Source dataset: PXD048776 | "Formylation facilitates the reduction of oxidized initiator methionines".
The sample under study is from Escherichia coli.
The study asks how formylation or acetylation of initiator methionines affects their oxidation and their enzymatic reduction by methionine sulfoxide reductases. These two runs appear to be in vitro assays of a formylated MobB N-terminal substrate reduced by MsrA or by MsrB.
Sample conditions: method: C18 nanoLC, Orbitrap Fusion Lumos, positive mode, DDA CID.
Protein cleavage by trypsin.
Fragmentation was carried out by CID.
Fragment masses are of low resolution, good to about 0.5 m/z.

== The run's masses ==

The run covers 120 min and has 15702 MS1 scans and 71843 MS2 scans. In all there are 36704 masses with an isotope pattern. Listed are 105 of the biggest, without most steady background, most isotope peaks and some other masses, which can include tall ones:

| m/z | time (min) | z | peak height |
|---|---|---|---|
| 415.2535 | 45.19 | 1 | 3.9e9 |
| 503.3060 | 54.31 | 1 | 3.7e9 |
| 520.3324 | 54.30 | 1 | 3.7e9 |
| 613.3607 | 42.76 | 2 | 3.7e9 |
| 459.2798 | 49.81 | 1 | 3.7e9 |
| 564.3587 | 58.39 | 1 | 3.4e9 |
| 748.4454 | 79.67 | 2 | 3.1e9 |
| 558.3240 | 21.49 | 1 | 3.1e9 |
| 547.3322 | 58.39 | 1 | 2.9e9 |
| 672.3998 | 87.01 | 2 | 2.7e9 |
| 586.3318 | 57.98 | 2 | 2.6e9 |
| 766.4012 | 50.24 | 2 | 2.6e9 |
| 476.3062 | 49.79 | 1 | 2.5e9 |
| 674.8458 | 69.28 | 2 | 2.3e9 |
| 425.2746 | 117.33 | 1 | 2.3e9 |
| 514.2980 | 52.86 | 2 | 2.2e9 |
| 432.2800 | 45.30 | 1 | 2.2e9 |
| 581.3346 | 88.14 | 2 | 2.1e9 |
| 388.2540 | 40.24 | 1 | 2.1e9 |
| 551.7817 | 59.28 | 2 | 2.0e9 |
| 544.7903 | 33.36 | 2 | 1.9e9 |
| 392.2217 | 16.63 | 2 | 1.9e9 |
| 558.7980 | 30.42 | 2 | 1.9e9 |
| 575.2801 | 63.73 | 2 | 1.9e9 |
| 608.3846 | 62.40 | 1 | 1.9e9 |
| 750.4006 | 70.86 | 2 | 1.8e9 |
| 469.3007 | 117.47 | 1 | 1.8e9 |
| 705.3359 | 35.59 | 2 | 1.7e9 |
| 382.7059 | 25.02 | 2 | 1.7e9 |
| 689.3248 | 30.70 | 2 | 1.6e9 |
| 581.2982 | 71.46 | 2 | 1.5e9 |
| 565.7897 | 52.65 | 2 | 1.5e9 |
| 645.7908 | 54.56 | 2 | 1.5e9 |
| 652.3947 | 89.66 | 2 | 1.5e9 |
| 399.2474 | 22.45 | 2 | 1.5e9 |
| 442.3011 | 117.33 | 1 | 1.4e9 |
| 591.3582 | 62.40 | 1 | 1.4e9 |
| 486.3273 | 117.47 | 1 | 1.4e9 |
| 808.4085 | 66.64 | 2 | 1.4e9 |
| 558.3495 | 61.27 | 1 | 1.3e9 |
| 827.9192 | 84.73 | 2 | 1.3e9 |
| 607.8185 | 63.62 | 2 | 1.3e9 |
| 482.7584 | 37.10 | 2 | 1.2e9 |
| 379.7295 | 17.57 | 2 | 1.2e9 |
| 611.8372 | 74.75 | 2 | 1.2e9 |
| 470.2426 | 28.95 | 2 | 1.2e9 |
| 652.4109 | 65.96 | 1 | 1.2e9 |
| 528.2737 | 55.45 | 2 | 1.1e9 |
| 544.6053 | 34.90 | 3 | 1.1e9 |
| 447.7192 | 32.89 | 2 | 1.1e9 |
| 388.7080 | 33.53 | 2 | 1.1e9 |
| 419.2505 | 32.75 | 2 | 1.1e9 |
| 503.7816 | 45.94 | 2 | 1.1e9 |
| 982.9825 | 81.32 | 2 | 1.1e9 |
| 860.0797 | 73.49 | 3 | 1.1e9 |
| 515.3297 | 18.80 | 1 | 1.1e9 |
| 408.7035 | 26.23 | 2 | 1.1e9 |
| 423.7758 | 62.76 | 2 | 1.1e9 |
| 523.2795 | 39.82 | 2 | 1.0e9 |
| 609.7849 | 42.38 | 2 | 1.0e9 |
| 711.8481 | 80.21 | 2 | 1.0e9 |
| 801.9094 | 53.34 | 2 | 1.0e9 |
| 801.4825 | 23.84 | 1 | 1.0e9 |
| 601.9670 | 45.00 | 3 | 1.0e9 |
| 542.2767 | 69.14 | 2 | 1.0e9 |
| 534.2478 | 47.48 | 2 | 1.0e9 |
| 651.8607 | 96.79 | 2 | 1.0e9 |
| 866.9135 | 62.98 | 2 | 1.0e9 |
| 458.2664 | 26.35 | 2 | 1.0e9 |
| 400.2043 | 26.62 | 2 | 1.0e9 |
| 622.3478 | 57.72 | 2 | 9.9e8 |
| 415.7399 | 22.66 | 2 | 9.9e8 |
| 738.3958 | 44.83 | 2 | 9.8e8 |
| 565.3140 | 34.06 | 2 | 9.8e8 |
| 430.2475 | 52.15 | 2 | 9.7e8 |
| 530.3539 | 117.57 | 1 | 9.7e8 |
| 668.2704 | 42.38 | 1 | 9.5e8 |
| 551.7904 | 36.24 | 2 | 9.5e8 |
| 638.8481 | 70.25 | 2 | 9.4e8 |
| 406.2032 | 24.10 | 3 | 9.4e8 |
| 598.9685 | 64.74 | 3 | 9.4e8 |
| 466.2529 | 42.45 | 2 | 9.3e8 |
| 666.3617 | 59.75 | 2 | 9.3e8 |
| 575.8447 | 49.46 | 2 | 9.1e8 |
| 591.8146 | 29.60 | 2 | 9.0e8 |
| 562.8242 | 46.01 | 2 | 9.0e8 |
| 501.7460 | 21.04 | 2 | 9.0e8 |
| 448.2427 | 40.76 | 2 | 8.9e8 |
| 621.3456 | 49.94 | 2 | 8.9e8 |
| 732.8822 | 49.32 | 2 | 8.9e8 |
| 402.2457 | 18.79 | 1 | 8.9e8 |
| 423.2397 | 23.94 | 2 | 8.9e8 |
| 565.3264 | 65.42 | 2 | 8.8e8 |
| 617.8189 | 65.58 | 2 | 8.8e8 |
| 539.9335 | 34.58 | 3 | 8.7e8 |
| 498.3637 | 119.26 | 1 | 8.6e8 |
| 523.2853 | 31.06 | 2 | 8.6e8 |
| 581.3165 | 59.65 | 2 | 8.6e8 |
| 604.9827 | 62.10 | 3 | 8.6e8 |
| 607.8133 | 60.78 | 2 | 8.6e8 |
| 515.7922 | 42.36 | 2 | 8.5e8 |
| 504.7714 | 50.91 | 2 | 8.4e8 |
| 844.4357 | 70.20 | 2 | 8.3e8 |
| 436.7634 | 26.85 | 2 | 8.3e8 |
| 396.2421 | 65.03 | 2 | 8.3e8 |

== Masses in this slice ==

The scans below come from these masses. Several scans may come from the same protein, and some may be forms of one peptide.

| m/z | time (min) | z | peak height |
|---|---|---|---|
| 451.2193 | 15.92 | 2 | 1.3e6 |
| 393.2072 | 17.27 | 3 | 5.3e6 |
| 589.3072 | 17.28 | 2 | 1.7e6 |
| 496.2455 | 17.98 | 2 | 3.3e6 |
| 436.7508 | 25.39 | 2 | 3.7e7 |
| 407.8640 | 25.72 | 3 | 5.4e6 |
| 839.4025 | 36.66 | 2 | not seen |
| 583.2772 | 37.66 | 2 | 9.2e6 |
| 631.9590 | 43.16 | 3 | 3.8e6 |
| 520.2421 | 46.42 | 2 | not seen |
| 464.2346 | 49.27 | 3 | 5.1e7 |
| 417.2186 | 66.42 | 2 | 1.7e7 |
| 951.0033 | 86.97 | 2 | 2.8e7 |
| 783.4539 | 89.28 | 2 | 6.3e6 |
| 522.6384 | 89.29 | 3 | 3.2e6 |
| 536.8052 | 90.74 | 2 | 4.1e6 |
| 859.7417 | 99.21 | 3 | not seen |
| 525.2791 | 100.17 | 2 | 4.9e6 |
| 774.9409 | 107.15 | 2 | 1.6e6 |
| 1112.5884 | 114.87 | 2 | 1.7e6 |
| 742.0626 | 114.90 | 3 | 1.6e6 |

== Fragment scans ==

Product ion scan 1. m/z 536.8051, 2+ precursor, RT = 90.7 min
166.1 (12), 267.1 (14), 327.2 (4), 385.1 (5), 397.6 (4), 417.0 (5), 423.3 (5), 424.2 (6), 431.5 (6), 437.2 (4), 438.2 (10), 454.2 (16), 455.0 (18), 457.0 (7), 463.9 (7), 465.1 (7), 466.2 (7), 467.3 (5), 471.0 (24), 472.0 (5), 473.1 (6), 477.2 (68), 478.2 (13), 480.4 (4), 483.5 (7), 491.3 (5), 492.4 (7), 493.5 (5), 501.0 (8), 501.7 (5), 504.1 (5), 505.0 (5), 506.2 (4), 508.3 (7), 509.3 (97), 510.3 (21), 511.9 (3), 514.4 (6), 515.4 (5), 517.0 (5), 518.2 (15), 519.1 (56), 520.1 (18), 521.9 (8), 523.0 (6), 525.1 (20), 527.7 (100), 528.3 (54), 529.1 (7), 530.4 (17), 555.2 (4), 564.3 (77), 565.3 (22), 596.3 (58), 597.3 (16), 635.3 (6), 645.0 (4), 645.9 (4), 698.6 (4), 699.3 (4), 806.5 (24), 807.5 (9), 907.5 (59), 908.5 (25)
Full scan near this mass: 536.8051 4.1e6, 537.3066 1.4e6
Potential peptides:
#1 LPQVASPLTF, confident
Annotated peaks:
y1+	166.1
y2+	267.1
b4+	438.2
y4+	477.2
y4+ M+1	478.2
b5-H2O+	491.3
b5+	509.3
b5+ M+1	510.3
p-H2O++	527.7
y5+	564.3
y5+ M+1	565.3
b6+	596.3
b6+ M+1	597.3
y6+	635.3
b8+	806.5
b8+ M+1	807.5
b9+	907.5
b9+ M+1	908.5

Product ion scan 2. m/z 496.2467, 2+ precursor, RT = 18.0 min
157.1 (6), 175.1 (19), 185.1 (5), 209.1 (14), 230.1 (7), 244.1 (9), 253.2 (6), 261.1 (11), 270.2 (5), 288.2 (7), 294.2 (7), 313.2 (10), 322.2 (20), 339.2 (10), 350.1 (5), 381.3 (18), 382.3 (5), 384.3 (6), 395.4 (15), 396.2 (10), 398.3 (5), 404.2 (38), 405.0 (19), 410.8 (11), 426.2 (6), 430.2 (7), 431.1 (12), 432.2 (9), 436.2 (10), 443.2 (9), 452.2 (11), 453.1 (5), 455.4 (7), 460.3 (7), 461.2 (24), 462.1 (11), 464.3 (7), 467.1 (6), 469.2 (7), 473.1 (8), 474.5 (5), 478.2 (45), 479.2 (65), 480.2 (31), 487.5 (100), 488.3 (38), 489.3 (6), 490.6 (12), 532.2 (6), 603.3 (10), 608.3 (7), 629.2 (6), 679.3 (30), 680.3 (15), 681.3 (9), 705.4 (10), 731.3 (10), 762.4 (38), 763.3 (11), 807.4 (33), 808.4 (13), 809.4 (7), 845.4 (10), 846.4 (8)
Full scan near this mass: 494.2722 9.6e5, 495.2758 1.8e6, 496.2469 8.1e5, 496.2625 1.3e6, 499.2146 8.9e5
Potential peptides:
#1 ALQAM[+15.9949]EANK, confident
Annotated peaks:
a2+	157.1
b2+	185.1
y2-NH3+	244.1
y2+	261.1
b3+	313.2
b4+	384.3
y7++	404.2
y4-H2O+	443.2
y4+	461.2
p-H2O++	487.5
y5+	608.3
y6+	679.3
y6+ M+1	680.3
b7+	731.3
y7+	807.4
y7+ M+1	808.4
b8+	845.4

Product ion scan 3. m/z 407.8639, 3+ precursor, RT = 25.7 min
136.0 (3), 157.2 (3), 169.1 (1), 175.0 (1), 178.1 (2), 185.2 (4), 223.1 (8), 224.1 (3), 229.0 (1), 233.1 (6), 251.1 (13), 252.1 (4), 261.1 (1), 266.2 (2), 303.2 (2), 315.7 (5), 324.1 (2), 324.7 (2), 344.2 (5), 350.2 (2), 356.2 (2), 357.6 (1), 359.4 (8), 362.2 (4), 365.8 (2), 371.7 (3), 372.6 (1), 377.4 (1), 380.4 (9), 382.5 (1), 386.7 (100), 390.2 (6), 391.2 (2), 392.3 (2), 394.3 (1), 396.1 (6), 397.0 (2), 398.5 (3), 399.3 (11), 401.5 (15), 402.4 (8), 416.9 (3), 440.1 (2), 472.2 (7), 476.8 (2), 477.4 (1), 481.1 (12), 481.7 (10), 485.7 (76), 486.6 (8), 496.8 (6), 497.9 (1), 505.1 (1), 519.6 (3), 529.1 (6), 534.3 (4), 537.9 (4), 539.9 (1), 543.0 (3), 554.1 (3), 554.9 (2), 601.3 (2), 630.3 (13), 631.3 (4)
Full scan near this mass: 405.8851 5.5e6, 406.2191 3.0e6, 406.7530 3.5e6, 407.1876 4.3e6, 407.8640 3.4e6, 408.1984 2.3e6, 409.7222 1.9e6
Potential peptides:
#1 M[+15.9949]IEDGELDKR, confident
Annotated peaks:
a2+	233.1
y2+	303.2
y6++	359.4
a3+	362.2
b3+	390.2
b3+ M+1	391.2
y7++	416.9
y8++	481.1
y9++	537.9

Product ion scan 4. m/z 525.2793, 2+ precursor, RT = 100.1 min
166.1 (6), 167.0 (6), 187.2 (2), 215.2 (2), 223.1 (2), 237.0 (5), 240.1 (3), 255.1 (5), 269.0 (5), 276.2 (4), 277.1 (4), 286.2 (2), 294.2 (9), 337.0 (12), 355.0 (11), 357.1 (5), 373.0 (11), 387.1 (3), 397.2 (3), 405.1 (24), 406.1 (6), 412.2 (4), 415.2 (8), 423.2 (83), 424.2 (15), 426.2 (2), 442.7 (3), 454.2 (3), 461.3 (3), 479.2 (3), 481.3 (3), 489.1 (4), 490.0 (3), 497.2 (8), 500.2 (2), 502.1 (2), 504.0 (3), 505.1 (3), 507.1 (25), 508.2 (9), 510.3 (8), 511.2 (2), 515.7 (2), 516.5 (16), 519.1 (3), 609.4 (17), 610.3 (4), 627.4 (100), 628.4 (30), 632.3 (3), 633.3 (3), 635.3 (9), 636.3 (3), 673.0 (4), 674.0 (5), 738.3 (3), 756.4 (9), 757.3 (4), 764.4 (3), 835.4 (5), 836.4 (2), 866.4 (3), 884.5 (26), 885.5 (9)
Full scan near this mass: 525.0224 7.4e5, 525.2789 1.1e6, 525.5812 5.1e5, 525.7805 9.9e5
Potential peptides:
#1 TIAELVEQF, confident
Annotated peaks:
y1+	166.1
a2+	187.2
b2+	215.2
y2-H2O+	276.2
b3+	286.2
y2+	294.2
b4-H2O+	397.2
y3-H2O+	405.1
b4+	415.2
y3+	423.2
y3+ M+1	424.2
b5-H2O+	510.3
b5-H2O+ M+1	511.2
p-H2O++	516.5
b6-H2O+	609.4
b6-H2O+ M+1	610.3
b6+	627.4
b6+ M+1	628.4
y5+	635.3
y5+ M+1	636.3
b7+	756.4
b7+ M+1	757.3
y6+	764.4
y7+	835.4
y7+ M+1	836.4
b8-H2O+	866.4
b8+	884.5
b8+ M+1	885.5

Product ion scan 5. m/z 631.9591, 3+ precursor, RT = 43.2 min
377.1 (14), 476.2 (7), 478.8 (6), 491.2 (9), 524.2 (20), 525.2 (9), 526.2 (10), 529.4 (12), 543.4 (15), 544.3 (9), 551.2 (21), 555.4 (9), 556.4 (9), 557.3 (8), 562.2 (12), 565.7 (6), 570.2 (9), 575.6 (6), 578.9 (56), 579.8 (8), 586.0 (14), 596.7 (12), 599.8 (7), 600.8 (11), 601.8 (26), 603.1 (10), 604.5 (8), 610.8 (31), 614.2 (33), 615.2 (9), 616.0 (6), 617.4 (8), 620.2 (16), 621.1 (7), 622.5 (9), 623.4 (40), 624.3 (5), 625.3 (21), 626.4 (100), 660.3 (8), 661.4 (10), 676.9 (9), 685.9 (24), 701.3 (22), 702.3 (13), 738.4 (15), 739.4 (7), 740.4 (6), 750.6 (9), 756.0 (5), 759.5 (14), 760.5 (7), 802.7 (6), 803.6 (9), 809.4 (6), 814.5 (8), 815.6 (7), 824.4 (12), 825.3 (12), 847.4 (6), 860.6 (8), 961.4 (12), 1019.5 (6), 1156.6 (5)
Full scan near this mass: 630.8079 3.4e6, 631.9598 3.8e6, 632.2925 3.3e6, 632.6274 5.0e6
Potential peptides:
#1 VFVTHDQEEALTM[+15.9949]SDR, confident
Annotated peaks:
y3+	377.1
b8++	478.8
y4+	524.2
y4+ M+1	525.2
b9++	543.4
b10++	578.9
y5+	625.3
b12-H2O++	676.9
b12++	685.9
y6+	738.4
y6+ M+1	739.4
b13++	759.5
y14++	824.4
b15++	860.6
b10+	1156.6

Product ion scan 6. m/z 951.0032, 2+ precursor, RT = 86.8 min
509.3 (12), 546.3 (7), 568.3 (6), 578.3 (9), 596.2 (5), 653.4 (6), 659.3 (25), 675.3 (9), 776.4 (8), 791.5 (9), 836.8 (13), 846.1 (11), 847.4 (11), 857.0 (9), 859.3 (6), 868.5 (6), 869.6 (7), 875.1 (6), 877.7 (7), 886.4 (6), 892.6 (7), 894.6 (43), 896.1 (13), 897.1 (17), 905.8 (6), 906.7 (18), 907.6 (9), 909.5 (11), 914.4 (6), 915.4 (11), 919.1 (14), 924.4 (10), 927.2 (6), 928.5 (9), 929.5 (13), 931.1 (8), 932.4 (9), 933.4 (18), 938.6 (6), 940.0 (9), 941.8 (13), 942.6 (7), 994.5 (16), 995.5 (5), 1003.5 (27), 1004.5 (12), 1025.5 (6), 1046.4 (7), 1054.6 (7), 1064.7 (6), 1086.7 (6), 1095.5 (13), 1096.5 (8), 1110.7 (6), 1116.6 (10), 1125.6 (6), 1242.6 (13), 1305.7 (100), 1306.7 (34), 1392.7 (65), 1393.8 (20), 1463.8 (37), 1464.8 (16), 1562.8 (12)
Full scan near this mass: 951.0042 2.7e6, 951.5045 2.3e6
Compared with scan 1, this peptide measures about 828.40 Da heavier. Shared peaks include that scan's b5+. Moved by the same mass: scan 1's y1+ to 994.5 (y8+ here), y2+ to 1095.5 (y9+ here), y4+ to 1305.7 (y11+ here), y5+ to 1392.7 (y12+ here), y6+ to 1463.8 (y13+ here).
Potential peptides:
#1 LPQVASPLTFATEEEIR, confident
Annotated peaks:
b5+	509.3
y4+	546.3
a6+	568.3
b6-H2O+	578.3
y11++	653.4
y5+	675.3
y6+	776.4
y15++	846.1
y7+	847.4
y16++	894.6
y8+	994.5
y8+ M+1	995.5
b10+	1054.6
y9+	1095.5
y9+ M+1	1096.5
b11+	1125.6
y11+	1305.7
y11+ M+1	1306.7
y12+	1392.7
y12+ M+1	1393.8
y13+	1463.8
y13+ M+1	1464.8
y14+	1562.8

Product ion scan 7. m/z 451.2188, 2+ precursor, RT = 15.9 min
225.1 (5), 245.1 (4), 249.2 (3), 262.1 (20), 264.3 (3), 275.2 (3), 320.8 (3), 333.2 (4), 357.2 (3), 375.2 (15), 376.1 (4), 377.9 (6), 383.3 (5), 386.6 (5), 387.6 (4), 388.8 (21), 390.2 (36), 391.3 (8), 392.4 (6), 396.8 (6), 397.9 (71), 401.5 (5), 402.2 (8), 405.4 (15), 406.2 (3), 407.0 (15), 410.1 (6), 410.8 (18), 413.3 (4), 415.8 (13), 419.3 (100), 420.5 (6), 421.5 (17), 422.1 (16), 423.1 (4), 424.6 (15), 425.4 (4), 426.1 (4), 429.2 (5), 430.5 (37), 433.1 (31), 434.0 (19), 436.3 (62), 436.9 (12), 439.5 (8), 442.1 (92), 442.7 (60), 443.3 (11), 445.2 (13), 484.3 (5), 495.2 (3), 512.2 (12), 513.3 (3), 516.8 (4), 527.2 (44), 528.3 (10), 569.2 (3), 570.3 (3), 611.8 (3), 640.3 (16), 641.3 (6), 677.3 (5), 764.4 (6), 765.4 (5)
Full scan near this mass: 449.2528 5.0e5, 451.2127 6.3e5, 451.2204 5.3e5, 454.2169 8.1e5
Potential peptides:
#1 M[+15.9949]NLHGASR, confident
Annotated peaks:
y2+ or b2+	262.1
y3+	333.2
b3-H2O+	357.2
b3+	375.2
b3+ M+1	376.1
y4+	390.2
y4+ M+1	391.3
p-H2O++	442.1
b4-NH3+	495.2
b4+	512.2
b4+ M+1	513.3
y5+	527.2
y5+ M+1	528.3
b5+	569.2
b6+ or y6+	640.3

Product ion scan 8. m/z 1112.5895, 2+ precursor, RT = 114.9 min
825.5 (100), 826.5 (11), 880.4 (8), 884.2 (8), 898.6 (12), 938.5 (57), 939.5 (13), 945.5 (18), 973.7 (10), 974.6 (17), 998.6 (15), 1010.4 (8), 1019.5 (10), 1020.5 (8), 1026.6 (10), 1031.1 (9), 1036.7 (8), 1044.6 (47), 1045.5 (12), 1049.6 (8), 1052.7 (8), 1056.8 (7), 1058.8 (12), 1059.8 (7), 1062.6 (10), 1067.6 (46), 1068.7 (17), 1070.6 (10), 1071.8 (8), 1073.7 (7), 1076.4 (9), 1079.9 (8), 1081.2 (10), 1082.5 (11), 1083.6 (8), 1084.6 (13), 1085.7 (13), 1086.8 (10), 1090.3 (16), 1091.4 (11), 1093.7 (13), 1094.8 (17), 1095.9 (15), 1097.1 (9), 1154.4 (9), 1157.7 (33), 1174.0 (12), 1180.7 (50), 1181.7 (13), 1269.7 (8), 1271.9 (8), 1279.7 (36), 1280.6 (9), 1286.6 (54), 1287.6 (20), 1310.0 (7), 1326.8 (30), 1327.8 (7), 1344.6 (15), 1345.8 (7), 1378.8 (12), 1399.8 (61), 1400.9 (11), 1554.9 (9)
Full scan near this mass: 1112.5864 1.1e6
Potential peptides:
#1 DLPEDIYVVIEIPANADPIK, probable
Annotated peaks:
y8+	825.5
y8+ M+1	826.5
y9+	938.5
y9+ M+1	939.5
b8+	945.5
y18++	998.6
b9-H2O+	1026.6
b9+	1044.6
b9+ M+1	1045.5
y10-H2O+	1049.6
y10+	1067.6
y10+ M+1	1068.7
b10+	1157.7
y11+	1180.7
y11+ M+1	1181.7
b11-NH3+	1269.7
y12+	1279.7
y12+ M+1	1280.6
b11+	1286.6
b11+ M+1	1287.6
y13+	1378.8
b12+	1399.8
b12+ M+1	1400.9

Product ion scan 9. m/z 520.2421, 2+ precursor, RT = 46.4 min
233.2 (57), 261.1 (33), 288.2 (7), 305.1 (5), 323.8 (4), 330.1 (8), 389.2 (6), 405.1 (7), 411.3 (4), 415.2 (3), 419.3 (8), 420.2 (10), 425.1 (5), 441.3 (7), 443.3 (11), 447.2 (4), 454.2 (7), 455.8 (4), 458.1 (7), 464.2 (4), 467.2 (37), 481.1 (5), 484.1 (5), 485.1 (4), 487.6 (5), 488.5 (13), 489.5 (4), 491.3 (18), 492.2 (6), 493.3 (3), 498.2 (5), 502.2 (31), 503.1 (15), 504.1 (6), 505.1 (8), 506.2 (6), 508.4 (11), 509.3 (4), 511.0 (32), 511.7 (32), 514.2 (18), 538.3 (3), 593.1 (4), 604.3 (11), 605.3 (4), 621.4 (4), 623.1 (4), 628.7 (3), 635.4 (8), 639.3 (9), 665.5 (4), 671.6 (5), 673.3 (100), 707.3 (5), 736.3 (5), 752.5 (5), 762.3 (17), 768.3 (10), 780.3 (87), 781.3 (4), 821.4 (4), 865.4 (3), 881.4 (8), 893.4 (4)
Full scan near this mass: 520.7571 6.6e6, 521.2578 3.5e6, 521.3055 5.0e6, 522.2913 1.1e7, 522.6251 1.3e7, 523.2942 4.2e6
Potential peptides:
#1 M[+15.9949]AWFANQR, probable
Annotated peaks:
b3+	405.1
y4+	488.5
y4+ M+1	489.5
p-H2O++	511.0
b5+	623.1
y5+	635.4
y6+	821.4
b7+	865.4

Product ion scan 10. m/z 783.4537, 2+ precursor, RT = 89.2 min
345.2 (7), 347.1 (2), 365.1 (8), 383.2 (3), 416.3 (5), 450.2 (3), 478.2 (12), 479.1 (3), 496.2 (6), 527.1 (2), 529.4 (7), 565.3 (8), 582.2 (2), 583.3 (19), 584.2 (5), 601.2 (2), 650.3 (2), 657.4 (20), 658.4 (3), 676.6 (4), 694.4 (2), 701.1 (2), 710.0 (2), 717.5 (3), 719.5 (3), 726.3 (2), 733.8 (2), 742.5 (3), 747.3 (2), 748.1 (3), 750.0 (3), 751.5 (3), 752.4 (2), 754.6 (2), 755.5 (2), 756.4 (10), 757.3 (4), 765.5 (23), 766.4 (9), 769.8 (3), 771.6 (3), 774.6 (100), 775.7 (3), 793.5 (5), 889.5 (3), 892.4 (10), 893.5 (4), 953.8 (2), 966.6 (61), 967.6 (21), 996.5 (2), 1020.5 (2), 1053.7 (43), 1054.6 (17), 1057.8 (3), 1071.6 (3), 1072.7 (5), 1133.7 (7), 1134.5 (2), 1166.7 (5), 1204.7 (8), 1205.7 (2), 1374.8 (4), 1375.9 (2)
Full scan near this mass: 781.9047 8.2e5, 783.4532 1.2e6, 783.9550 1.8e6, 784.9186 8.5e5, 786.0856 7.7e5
Potential peptides:
#1 QPSSLSPLVQLAGIR, confident
Annotated peaks:
y3+	345.2
b4-NH3+	383.2
y4+	416.3
b5-NH3+	496.2
y5+	529.4
b6-H2O+	582.2
b6-NH3+	583.3
b6-NH3+ M+1	584.2
y6+	657.4
y6+ M+1	658.4
y14++	719.5
y7+	756.4
y7+ M+1	757.3
p-H2O++	774.6
b8-NH3+	793.5
b9-NH3+	892.4
b9-NH3+ M+1	893.5
y9+	966.6
y9+ M+1	967.6
b10-NH3+	1020.5
y10+	1053.7
y10+ M+1	1054.6
b11-NH3+	1133.7
b11-NH3+ M+1	1134.5
y11+	1166.7
b12-NH3+	1204.7
b12-NH3+ M+1	1205.7
b14-NH3+	1374.8
b14-NH3+ M+1	1375.9

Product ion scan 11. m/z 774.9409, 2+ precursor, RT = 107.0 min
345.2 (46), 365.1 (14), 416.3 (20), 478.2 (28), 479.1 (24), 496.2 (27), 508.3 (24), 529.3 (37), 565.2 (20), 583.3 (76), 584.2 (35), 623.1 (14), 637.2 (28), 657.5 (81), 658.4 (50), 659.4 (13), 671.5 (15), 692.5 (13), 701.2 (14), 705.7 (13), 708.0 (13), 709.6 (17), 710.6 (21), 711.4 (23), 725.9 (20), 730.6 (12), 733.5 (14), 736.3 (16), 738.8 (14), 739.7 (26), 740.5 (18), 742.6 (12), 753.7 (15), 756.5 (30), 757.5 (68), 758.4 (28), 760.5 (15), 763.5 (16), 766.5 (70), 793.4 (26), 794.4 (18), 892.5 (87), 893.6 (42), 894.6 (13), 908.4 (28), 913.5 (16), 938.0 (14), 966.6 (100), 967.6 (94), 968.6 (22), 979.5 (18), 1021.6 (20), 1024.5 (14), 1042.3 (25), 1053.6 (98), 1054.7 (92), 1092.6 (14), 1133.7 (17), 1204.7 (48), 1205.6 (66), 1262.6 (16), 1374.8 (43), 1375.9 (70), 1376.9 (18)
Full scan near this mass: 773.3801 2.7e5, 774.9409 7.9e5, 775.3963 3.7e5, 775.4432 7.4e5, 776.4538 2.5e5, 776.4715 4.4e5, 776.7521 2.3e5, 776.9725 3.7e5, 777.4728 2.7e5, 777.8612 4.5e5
Compared with scan 10, the neutral mass is about 17.03 Da lighter. The peaks in common include scan 10's y3+, y4+, y5+, y6+, y7+, y9+ and y10+.
Potential peptides:
#1 [-17.0265]-QPSSLSPLVQLAGIR, confident
Annotated peaks:
y3+	345.2
b4-H2O+	365.1
y4+	416.3
b5-H2O+	478.2
b5+	496.2
y5+	529.3
b6-H2O+	565.2
b6+	583.3
b6+ M+1	584.2
y6+	657.5
y7+	756.5
b8+	793.4
b9+	892.5
b9+ M+1	893.6
y9+	966.6
y10+	1053.6
b11+	1133.7
b12+	1204.7
b14+	1374.8

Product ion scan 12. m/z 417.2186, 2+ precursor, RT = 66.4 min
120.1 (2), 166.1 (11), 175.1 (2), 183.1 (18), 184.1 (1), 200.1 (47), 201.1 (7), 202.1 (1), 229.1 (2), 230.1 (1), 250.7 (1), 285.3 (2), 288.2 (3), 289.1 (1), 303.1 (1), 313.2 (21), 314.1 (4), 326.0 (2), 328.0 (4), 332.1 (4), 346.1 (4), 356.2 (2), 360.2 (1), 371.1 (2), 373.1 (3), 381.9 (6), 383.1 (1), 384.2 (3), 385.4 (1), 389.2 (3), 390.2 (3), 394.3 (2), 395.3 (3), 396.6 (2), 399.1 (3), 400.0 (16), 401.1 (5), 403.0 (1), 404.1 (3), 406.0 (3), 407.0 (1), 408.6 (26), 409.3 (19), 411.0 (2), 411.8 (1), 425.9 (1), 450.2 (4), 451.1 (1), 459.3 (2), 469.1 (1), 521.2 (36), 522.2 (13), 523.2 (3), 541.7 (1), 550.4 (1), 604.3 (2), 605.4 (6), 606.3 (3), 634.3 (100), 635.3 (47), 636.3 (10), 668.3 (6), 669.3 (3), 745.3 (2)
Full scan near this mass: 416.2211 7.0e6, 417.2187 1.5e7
Potential peptides:
#1 AQIAHFF, confident
Annotated peaks:
y1+	166.1
b2-NH3+	183.1
b2+	200.1
y2+ or b3+	313.2
b4+	384.2
y3+	450.2
y3+ M+1	451.1
y4+	521.2
y4+ M+1	522.2
y5+	634.3
y5+ M+1	635.3
b6+	668.3
b6+ M+1	669.3

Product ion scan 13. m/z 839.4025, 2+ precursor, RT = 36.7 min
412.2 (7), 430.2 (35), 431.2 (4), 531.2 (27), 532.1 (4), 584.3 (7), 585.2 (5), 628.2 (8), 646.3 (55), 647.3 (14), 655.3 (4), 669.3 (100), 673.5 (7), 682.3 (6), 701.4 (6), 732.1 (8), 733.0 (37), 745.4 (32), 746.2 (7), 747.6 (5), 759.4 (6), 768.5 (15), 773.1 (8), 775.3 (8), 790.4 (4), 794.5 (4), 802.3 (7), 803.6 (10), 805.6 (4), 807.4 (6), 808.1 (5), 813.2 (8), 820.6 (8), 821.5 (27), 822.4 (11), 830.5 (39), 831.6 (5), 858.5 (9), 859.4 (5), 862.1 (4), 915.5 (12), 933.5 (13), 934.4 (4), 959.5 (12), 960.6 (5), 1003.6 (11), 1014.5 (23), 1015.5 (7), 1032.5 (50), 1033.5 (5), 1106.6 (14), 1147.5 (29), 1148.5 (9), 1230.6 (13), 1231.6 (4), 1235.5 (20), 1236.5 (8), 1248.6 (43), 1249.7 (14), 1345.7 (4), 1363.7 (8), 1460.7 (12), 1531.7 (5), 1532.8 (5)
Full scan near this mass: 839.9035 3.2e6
Potential peptides:
#1 AAATQEM[+15.9949]TLVDTPN[+0.9840]AK, probable
Annotated peaks:
y4-H2O+	412.2
y4+	430.2
y4+ M+1	431.2
y5+	531.2
y5+ M+1	532.1
y6-H2O+	628.2
y6+	646.3
y6+ M+1	647.3
y12++	682.3
b7-H2O+	701.4
y13++	733.0
y7+	745.4
y7+ M+1	746.2
y14++	768.5
b8-H2O+	802.3
p-H2O++	830.5
y8+	858.5
y8+ M+1	859.4
b9-H2O+	915.5
b9+	933.5
b9+ M+1	934.4
y9+	959.5
y9+ M+1	960.6
b10-H2O+	1014.5
b10+	1032.5
b10+ M+1	1033.5
y10+	1106.6
b11+	1147.5
b11+ M+1	1148.5
b12-H2O+	1230.6
y11+	1235.5
y11+ M+1	1236.5
b12+	1248.6
b12+ M+1	1249.7
y12+	1363.7
b14+	1460.7
b15+	1531.7
b15+ M+1	1532.8

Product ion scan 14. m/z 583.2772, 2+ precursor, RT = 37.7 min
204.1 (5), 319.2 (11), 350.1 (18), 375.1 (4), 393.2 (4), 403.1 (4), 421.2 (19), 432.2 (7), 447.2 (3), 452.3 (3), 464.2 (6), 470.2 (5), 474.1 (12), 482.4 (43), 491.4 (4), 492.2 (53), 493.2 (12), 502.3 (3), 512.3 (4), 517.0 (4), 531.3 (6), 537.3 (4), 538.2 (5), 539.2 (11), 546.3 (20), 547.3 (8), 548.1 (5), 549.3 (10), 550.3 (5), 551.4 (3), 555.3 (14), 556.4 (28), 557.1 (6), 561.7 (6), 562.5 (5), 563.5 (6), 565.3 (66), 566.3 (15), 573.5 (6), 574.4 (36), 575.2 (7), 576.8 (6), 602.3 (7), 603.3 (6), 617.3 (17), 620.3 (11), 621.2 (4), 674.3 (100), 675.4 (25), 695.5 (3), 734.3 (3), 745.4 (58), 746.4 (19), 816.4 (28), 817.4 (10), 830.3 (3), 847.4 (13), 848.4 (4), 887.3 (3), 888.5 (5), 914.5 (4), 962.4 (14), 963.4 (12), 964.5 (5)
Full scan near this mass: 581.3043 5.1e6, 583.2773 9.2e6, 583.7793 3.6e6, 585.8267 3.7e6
Potential peptides:
#1 SDFAAGANIDGK, confident
Annotated peaks:
y2+	204.1
y3+	319.2
b3+	350.1
a4+	393.2
b4-H2O+	403.1
b4+	421.2
y4+	432.2
a5+	464.2
b5-H2O+	474.1
y10++	482.4
b5+	492.2
b5+ M+1	493.2
y5+	546.3
y5+ M+1	547.3
b6+	549.3
p-H2O++	574.4
b7-H2O+	602.3
y6+	617.3
b7+	620.3
b7+ M+1	621.2
y7+	674.3
y7+ M+1	675.4
b8+	734.3
y8+	745.4
y8+ M+1	746.4
y9+	816.4
y9+ M+1	817.4
b9-NH3+	830.3
b9+	847.4
b9+ M+1	848.4
b10+	962.4

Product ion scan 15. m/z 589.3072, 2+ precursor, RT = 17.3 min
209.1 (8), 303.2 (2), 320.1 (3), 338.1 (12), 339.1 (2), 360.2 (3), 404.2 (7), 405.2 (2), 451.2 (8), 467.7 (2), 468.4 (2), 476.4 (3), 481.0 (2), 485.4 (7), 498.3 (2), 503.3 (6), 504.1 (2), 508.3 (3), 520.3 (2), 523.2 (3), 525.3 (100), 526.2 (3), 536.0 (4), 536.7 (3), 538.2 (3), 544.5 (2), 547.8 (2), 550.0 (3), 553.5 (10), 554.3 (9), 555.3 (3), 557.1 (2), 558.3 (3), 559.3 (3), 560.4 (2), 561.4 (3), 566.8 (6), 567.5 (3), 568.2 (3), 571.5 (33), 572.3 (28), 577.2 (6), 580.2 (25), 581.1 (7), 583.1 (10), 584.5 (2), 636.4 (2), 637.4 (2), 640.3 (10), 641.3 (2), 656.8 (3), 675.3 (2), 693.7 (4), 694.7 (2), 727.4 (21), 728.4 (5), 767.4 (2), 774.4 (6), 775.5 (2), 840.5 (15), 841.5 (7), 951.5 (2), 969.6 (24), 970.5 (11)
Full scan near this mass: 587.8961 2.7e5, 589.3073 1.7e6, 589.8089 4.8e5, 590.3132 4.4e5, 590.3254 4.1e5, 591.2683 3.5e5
Potential peptides:
#1 AHEISHVTQR, confident
Annotated peaks:
b2+	209.1
y2+	303.2
b3-H2O+	320.1
b3+	338.1
y3+	404.2
y3+ M+1	405.2
b4+	451.2
y4+	503.3
y4+ M+1	504.1
b5-H2O+	520.3
b5+	538.2
p-H2O++	580.2
y5+	640.3
y5+ M+1	641.3
b6+	675.3
y6+	727.4
y6+ M+1	728.4
b7+	774.4
b7+ M+1	775.5
y7+	840.5
y7+ M+1	841.5
y8-H2O+	951.5
y8+	969.6
y8+ M+1	970.5

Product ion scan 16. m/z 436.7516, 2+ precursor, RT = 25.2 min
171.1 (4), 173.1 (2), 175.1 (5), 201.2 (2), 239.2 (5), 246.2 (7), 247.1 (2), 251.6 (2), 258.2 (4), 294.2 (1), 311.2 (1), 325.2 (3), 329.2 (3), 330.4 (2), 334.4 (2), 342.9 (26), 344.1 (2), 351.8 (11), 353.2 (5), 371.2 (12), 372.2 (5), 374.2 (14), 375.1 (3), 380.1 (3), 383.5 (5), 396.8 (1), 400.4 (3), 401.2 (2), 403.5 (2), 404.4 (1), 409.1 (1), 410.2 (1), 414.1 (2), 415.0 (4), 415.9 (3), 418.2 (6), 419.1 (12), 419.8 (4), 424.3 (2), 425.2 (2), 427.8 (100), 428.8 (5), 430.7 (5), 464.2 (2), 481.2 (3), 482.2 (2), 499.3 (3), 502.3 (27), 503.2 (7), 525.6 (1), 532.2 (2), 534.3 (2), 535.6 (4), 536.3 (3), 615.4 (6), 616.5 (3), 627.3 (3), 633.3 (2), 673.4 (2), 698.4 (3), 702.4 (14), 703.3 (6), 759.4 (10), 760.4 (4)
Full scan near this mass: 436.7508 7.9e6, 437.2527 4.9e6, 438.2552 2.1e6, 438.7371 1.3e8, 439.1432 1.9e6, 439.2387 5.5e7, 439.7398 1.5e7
Potential peptides:
#1 LGSLQQAR, confident
Annotated peaks:
b2+	171.1
y1+	175.1
y2+	246.2
b3+	258.2
y6-H2O++	342.9
y6++	351.8
b4-H2O+	353.2
b4+	371.2
y3+	374.2
y3+ M+1	375.1
p-H2O++	427.8
b5+	499.3
y4+	502.3
y4+ M+1	503.2
y5+	615.4
y5+ M+1	616.5
b6+	627.3
b7+	698.4
y6+	702.4
y6+ M+1	703.3
y7+	759.4
y7+ M+1	760.4

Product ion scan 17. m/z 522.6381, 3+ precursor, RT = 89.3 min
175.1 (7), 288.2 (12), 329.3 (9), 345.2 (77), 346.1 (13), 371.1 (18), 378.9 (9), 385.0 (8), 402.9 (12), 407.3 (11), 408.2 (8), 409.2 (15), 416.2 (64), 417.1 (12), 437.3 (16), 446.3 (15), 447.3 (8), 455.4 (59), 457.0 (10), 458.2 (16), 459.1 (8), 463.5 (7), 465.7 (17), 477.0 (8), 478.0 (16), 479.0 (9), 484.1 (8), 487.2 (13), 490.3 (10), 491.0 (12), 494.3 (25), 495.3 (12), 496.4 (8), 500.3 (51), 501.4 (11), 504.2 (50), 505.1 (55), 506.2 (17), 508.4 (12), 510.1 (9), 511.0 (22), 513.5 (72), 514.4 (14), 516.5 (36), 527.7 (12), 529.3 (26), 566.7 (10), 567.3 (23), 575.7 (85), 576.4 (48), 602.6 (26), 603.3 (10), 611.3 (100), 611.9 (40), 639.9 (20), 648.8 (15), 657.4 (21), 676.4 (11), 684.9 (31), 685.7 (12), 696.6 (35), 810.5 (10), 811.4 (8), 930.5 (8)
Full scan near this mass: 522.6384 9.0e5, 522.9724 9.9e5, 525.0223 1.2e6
Same neutral mass as scan 10, at another charge and at about the same time. The peaks in common include that scan's y3+, y4+, y5+ and y6+.
Potential peptides:
#1 QPSSLSPLVQLAGIR, confident
Annotated peaks:
y1+	175.1
y2+	288.2
y6++	329.3
y3+	345.2
y7++	378.9
y4+	416.2
y4+ M+1	417.1
b9-H2O++	446.3
b9++	455.4
y9++	484.1
p-H2O+++	516.5
y5+	529.3
b11++	575.7
b12++	611.3
b13++	639.9
y6+	657.4
b14++	696.6
b8+	810.5

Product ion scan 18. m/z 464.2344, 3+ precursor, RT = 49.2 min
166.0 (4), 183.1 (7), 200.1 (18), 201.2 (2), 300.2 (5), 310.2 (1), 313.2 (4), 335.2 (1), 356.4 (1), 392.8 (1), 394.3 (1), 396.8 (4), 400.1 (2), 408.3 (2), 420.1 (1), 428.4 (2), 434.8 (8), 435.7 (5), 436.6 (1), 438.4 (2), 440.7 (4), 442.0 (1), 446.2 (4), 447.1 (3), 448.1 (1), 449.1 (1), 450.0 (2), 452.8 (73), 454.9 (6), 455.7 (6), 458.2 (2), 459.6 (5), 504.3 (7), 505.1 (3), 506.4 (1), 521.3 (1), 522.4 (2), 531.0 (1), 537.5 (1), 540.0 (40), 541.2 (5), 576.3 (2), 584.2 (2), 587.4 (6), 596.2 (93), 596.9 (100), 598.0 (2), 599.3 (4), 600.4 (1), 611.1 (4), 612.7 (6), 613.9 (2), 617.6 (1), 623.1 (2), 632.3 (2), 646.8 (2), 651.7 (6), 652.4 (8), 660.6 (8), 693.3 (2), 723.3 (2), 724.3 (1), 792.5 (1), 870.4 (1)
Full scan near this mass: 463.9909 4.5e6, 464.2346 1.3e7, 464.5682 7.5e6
Potential peptides:
#1 AQIAHFFEHYK, confident
Annotated peaks:
b2-NH3+	183.1
b2+	200.1
b3+	313.2
y8++	540.0
y9++	596.2
y10++	660.6
y5+	723.3
y5+ M+1	724.3

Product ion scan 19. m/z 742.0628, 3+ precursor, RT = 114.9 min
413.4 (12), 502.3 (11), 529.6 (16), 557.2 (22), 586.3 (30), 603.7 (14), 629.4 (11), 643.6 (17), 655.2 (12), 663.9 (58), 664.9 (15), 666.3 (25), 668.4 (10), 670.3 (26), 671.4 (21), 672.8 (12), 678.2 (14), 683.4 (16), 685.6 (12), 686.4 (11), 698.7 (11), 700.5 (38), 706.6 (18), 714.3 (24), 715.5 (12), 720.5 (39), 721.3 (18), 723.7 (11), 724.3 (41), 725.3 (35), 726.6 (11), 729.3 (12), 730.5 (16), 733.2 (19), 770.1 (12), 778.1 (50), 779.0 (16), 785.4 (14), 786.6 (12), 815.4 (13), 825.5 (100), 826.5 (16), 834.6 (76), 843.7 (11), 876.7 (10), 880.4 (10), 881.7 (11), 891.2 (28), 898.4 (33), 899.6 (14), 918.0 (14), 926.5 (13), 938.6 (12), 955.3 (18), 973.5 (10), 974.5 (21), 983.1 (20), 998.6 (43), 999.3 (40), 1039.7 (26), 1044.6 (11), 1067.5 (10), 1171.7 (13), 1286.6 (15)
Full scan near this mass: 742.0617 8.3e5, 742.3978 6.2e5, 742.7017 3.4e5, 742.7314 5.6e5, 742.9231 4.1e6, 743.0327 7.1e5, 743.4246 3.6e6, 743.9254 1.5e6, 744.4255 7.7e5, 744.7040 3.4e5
Same neutral mass as scan 8, at another charge and at about the same time. The peaks in common include scan 8's b9+, b11+, y8+, y9+, y10+ and y18++.
Potential peptides:
#1 DLPEDIYVVIEIPANADPIK, probable
Annotated peaks:
y8++	413.4
b6+	683.4
b12++	700.5
y8+	825.5
y8+ M+1	826.5
y9+	938.6
b18++	983.1
y18++	998.6
b19++	1039.7
b9+	1044.6
y10+	1067.5
b11+	1286.6

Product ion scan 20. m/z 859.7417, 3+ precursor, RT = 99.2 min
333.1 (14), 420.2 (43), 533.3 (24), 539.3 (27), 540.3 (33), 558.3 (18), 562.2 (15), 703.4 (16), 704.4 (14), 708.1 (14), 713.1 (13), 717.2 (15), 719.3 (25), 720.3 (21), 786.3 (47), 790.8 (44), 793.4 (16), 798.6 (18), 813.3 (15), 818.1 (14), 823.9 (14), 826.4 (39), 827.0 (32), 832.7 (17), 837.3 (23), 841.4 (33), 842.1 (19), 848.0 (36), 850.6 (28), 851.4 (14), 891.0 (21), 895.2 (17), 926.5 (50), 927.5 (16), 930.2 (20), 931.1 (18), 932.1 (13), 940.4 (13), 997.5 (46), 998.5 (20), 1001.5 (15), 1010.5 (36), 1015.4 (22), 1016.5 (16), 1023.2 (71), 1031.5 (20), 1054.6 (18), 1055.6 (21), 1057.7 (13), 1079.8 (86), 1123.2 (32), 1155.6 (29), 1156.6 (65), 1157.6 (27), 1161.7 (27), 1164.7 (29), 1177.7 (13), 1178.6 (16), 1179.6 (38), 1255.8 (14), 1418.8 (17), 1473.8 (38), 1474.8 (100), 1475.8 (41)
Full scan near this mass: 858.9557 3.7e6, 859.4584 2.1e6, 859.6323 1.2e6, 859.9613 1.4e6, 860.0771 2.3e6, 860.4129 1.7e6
Potential peptides:
#1 ALPFEPAAEAPDEEYDLWLSTGR, probable
Annotated peaks:
y3+	333.1
y4+	420.2
y5+	533.3
b5-H2O+	540.3
b5+	558.3
y6+	719.3
y13++	790.8
y14++	826.4
y7+	832.7
y15++	891.0
b9+ or y16++	926.5
b17++	930.2
b10+	997.5
b10+ M+1	998.5
y18-H2O++	1001.5
y18++	1010.5
b18++	1023.2
b19++	1079.8
b20++	1123.2
b21-H2O++	1164.7

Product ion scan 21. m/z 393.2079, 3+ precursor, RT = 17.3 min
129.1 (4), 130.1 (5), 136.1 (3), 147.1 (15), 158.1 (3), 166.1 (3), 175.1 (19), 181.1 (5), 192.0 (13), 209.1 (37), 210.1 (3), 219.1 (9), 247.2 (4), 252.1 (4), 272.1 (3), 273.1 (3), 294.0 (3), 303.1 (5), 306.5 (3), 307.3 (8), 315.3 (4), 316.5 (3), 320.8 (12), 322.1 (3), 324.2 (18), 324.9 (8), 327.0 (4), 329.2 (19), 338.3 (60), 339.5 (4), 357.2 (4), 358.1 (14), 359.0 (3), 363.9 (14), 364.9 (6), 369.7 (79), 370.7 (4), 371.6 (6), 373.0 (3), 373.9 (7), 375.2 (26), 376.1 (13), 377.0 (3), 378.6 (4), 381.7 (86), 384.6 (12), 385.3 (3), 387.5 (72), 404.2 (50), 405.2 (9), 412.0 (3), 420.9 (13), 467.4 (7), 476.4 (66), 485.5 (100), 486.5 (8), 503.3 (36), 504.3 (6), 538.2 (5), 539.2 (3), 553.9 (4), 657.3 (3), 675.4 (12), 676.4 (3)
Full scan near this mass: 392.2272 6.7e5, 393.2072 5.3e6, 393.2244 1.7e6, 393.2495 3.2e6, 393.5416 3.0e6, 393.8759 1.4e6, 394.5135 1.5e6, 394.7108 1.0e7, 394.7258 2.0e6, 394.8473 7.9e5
Same neutral mass as scan 15, in a different charge state and at about the same time. Shared peaks include scan 15's b2+, b5+, b6+, y2+, y3+ and y4+.
Potential peptides:
#1 AHEISHVTQR, confident
Annotated peaks:
y1-NH3+	158.1
y1+	175.1
a2+	181.1
b2+	209.1
y2+	303.1
y5++	320.8
y8+++	324.2
b6++	338.3
y9+++	369.7
p-H2O+++	387.5
y3+	404.2
y3+ M+1	405.2
y7++	420.9
y8++	485.5
y4+	503.3
y4+ M+1	504.3
b5+	538.2
y9++	553.9
b6-H2O+	657.3
b6+	675.4
b6+ M+1	676.4

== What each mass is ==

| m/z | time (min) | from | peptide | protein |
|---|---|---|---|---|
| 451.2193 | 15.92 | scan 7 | M[+15.9949]NLHGASR | djlA |
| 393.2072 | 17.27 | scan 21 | AHEISHVTQR | bepA |
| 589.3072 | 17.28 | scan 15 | AHEISHVTQR | bepA |
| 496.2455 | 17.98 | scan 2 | ALQAM[+15.9949]EANK | bepA |
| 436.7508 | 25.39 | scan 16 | LGSLQQAR | bepA |
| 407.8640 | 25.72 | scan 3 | M[+15.9949]IEDGELDKR | xylA |
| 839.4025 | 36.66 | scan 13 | AAATQEM[+15.9949]TLVDTPN[+0.9840]AK | proS |
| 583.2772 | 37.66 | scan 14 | SDFAAGANIDGK | proS |
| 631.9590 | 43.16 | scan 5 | VFVTHDQEEALTM[+15.9949]SDR | potA |
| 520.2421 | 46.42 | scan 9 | M[+15.9949]AWFANQR | djlA |
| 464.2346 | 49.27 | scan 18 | AQIAHFFEHYK | ppa |
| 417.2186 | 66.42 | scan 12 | AQIAHFF | ppa |
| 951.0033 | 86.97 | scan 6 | LPQVASPLTFATEEEIR | proS |
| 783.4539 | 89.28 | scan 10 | QPSSLSPLVQLAGIR | potA |
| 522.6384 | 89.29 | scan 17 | QPSSLSPLVQLAGIR | potA |
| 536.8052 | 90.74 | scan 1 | LPQVASPLTF | proS |
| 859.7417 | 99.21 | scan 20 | ALPFEPAAEAPDEEYDLWLSTGR | napA |
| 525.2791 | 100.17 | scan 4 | TIAELVEQF | proS |
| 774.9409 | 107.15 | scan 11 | [-17.0265]-QPSSLSPLVQLAGIR | potA |
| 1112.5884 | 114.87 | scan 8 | DLPEDIYVVIEIPANADPIK | ppa |
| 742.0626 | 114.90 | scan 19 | DLPEDIYVVIEIPANADPIK | ppa |

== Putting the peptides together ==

- Scans 1, 4, 6, 13 and 14: 5 peptides of Proline--tRNA ligase (proS, P16659). These scans cover residues 246-270, 312-328 and 357-368 of its 572 residues.
- Scans 2, 15, 16 and 21: 3 peptides of Beta-barrel assembly-enhancing protease (bepA, Q8XAD2). These scans cover residues 135-144, 316-324 and 459-466 of its 487 residues.
- Scans 5, 10, 11 and 17: 2 peptides of Spermidine/putrescine import ATP-binding protein PotA (potA, P69876). These scans cover residues 10-24 and 202-217 of its 378 residues.
- Scans 7 and 9: 2 peptides of Co-chaperone protein DjlA (djlA, Q7AHS5). These scans cover residues 41-48 and 87-94 of its 271 residues.
- Scans 8, 12, 18 and 19: 3 peptides of Inorganic pyrophosphatase (ppa, P0A7B0). These scans cover residues 11-30 and 133-143 of its 176 residues.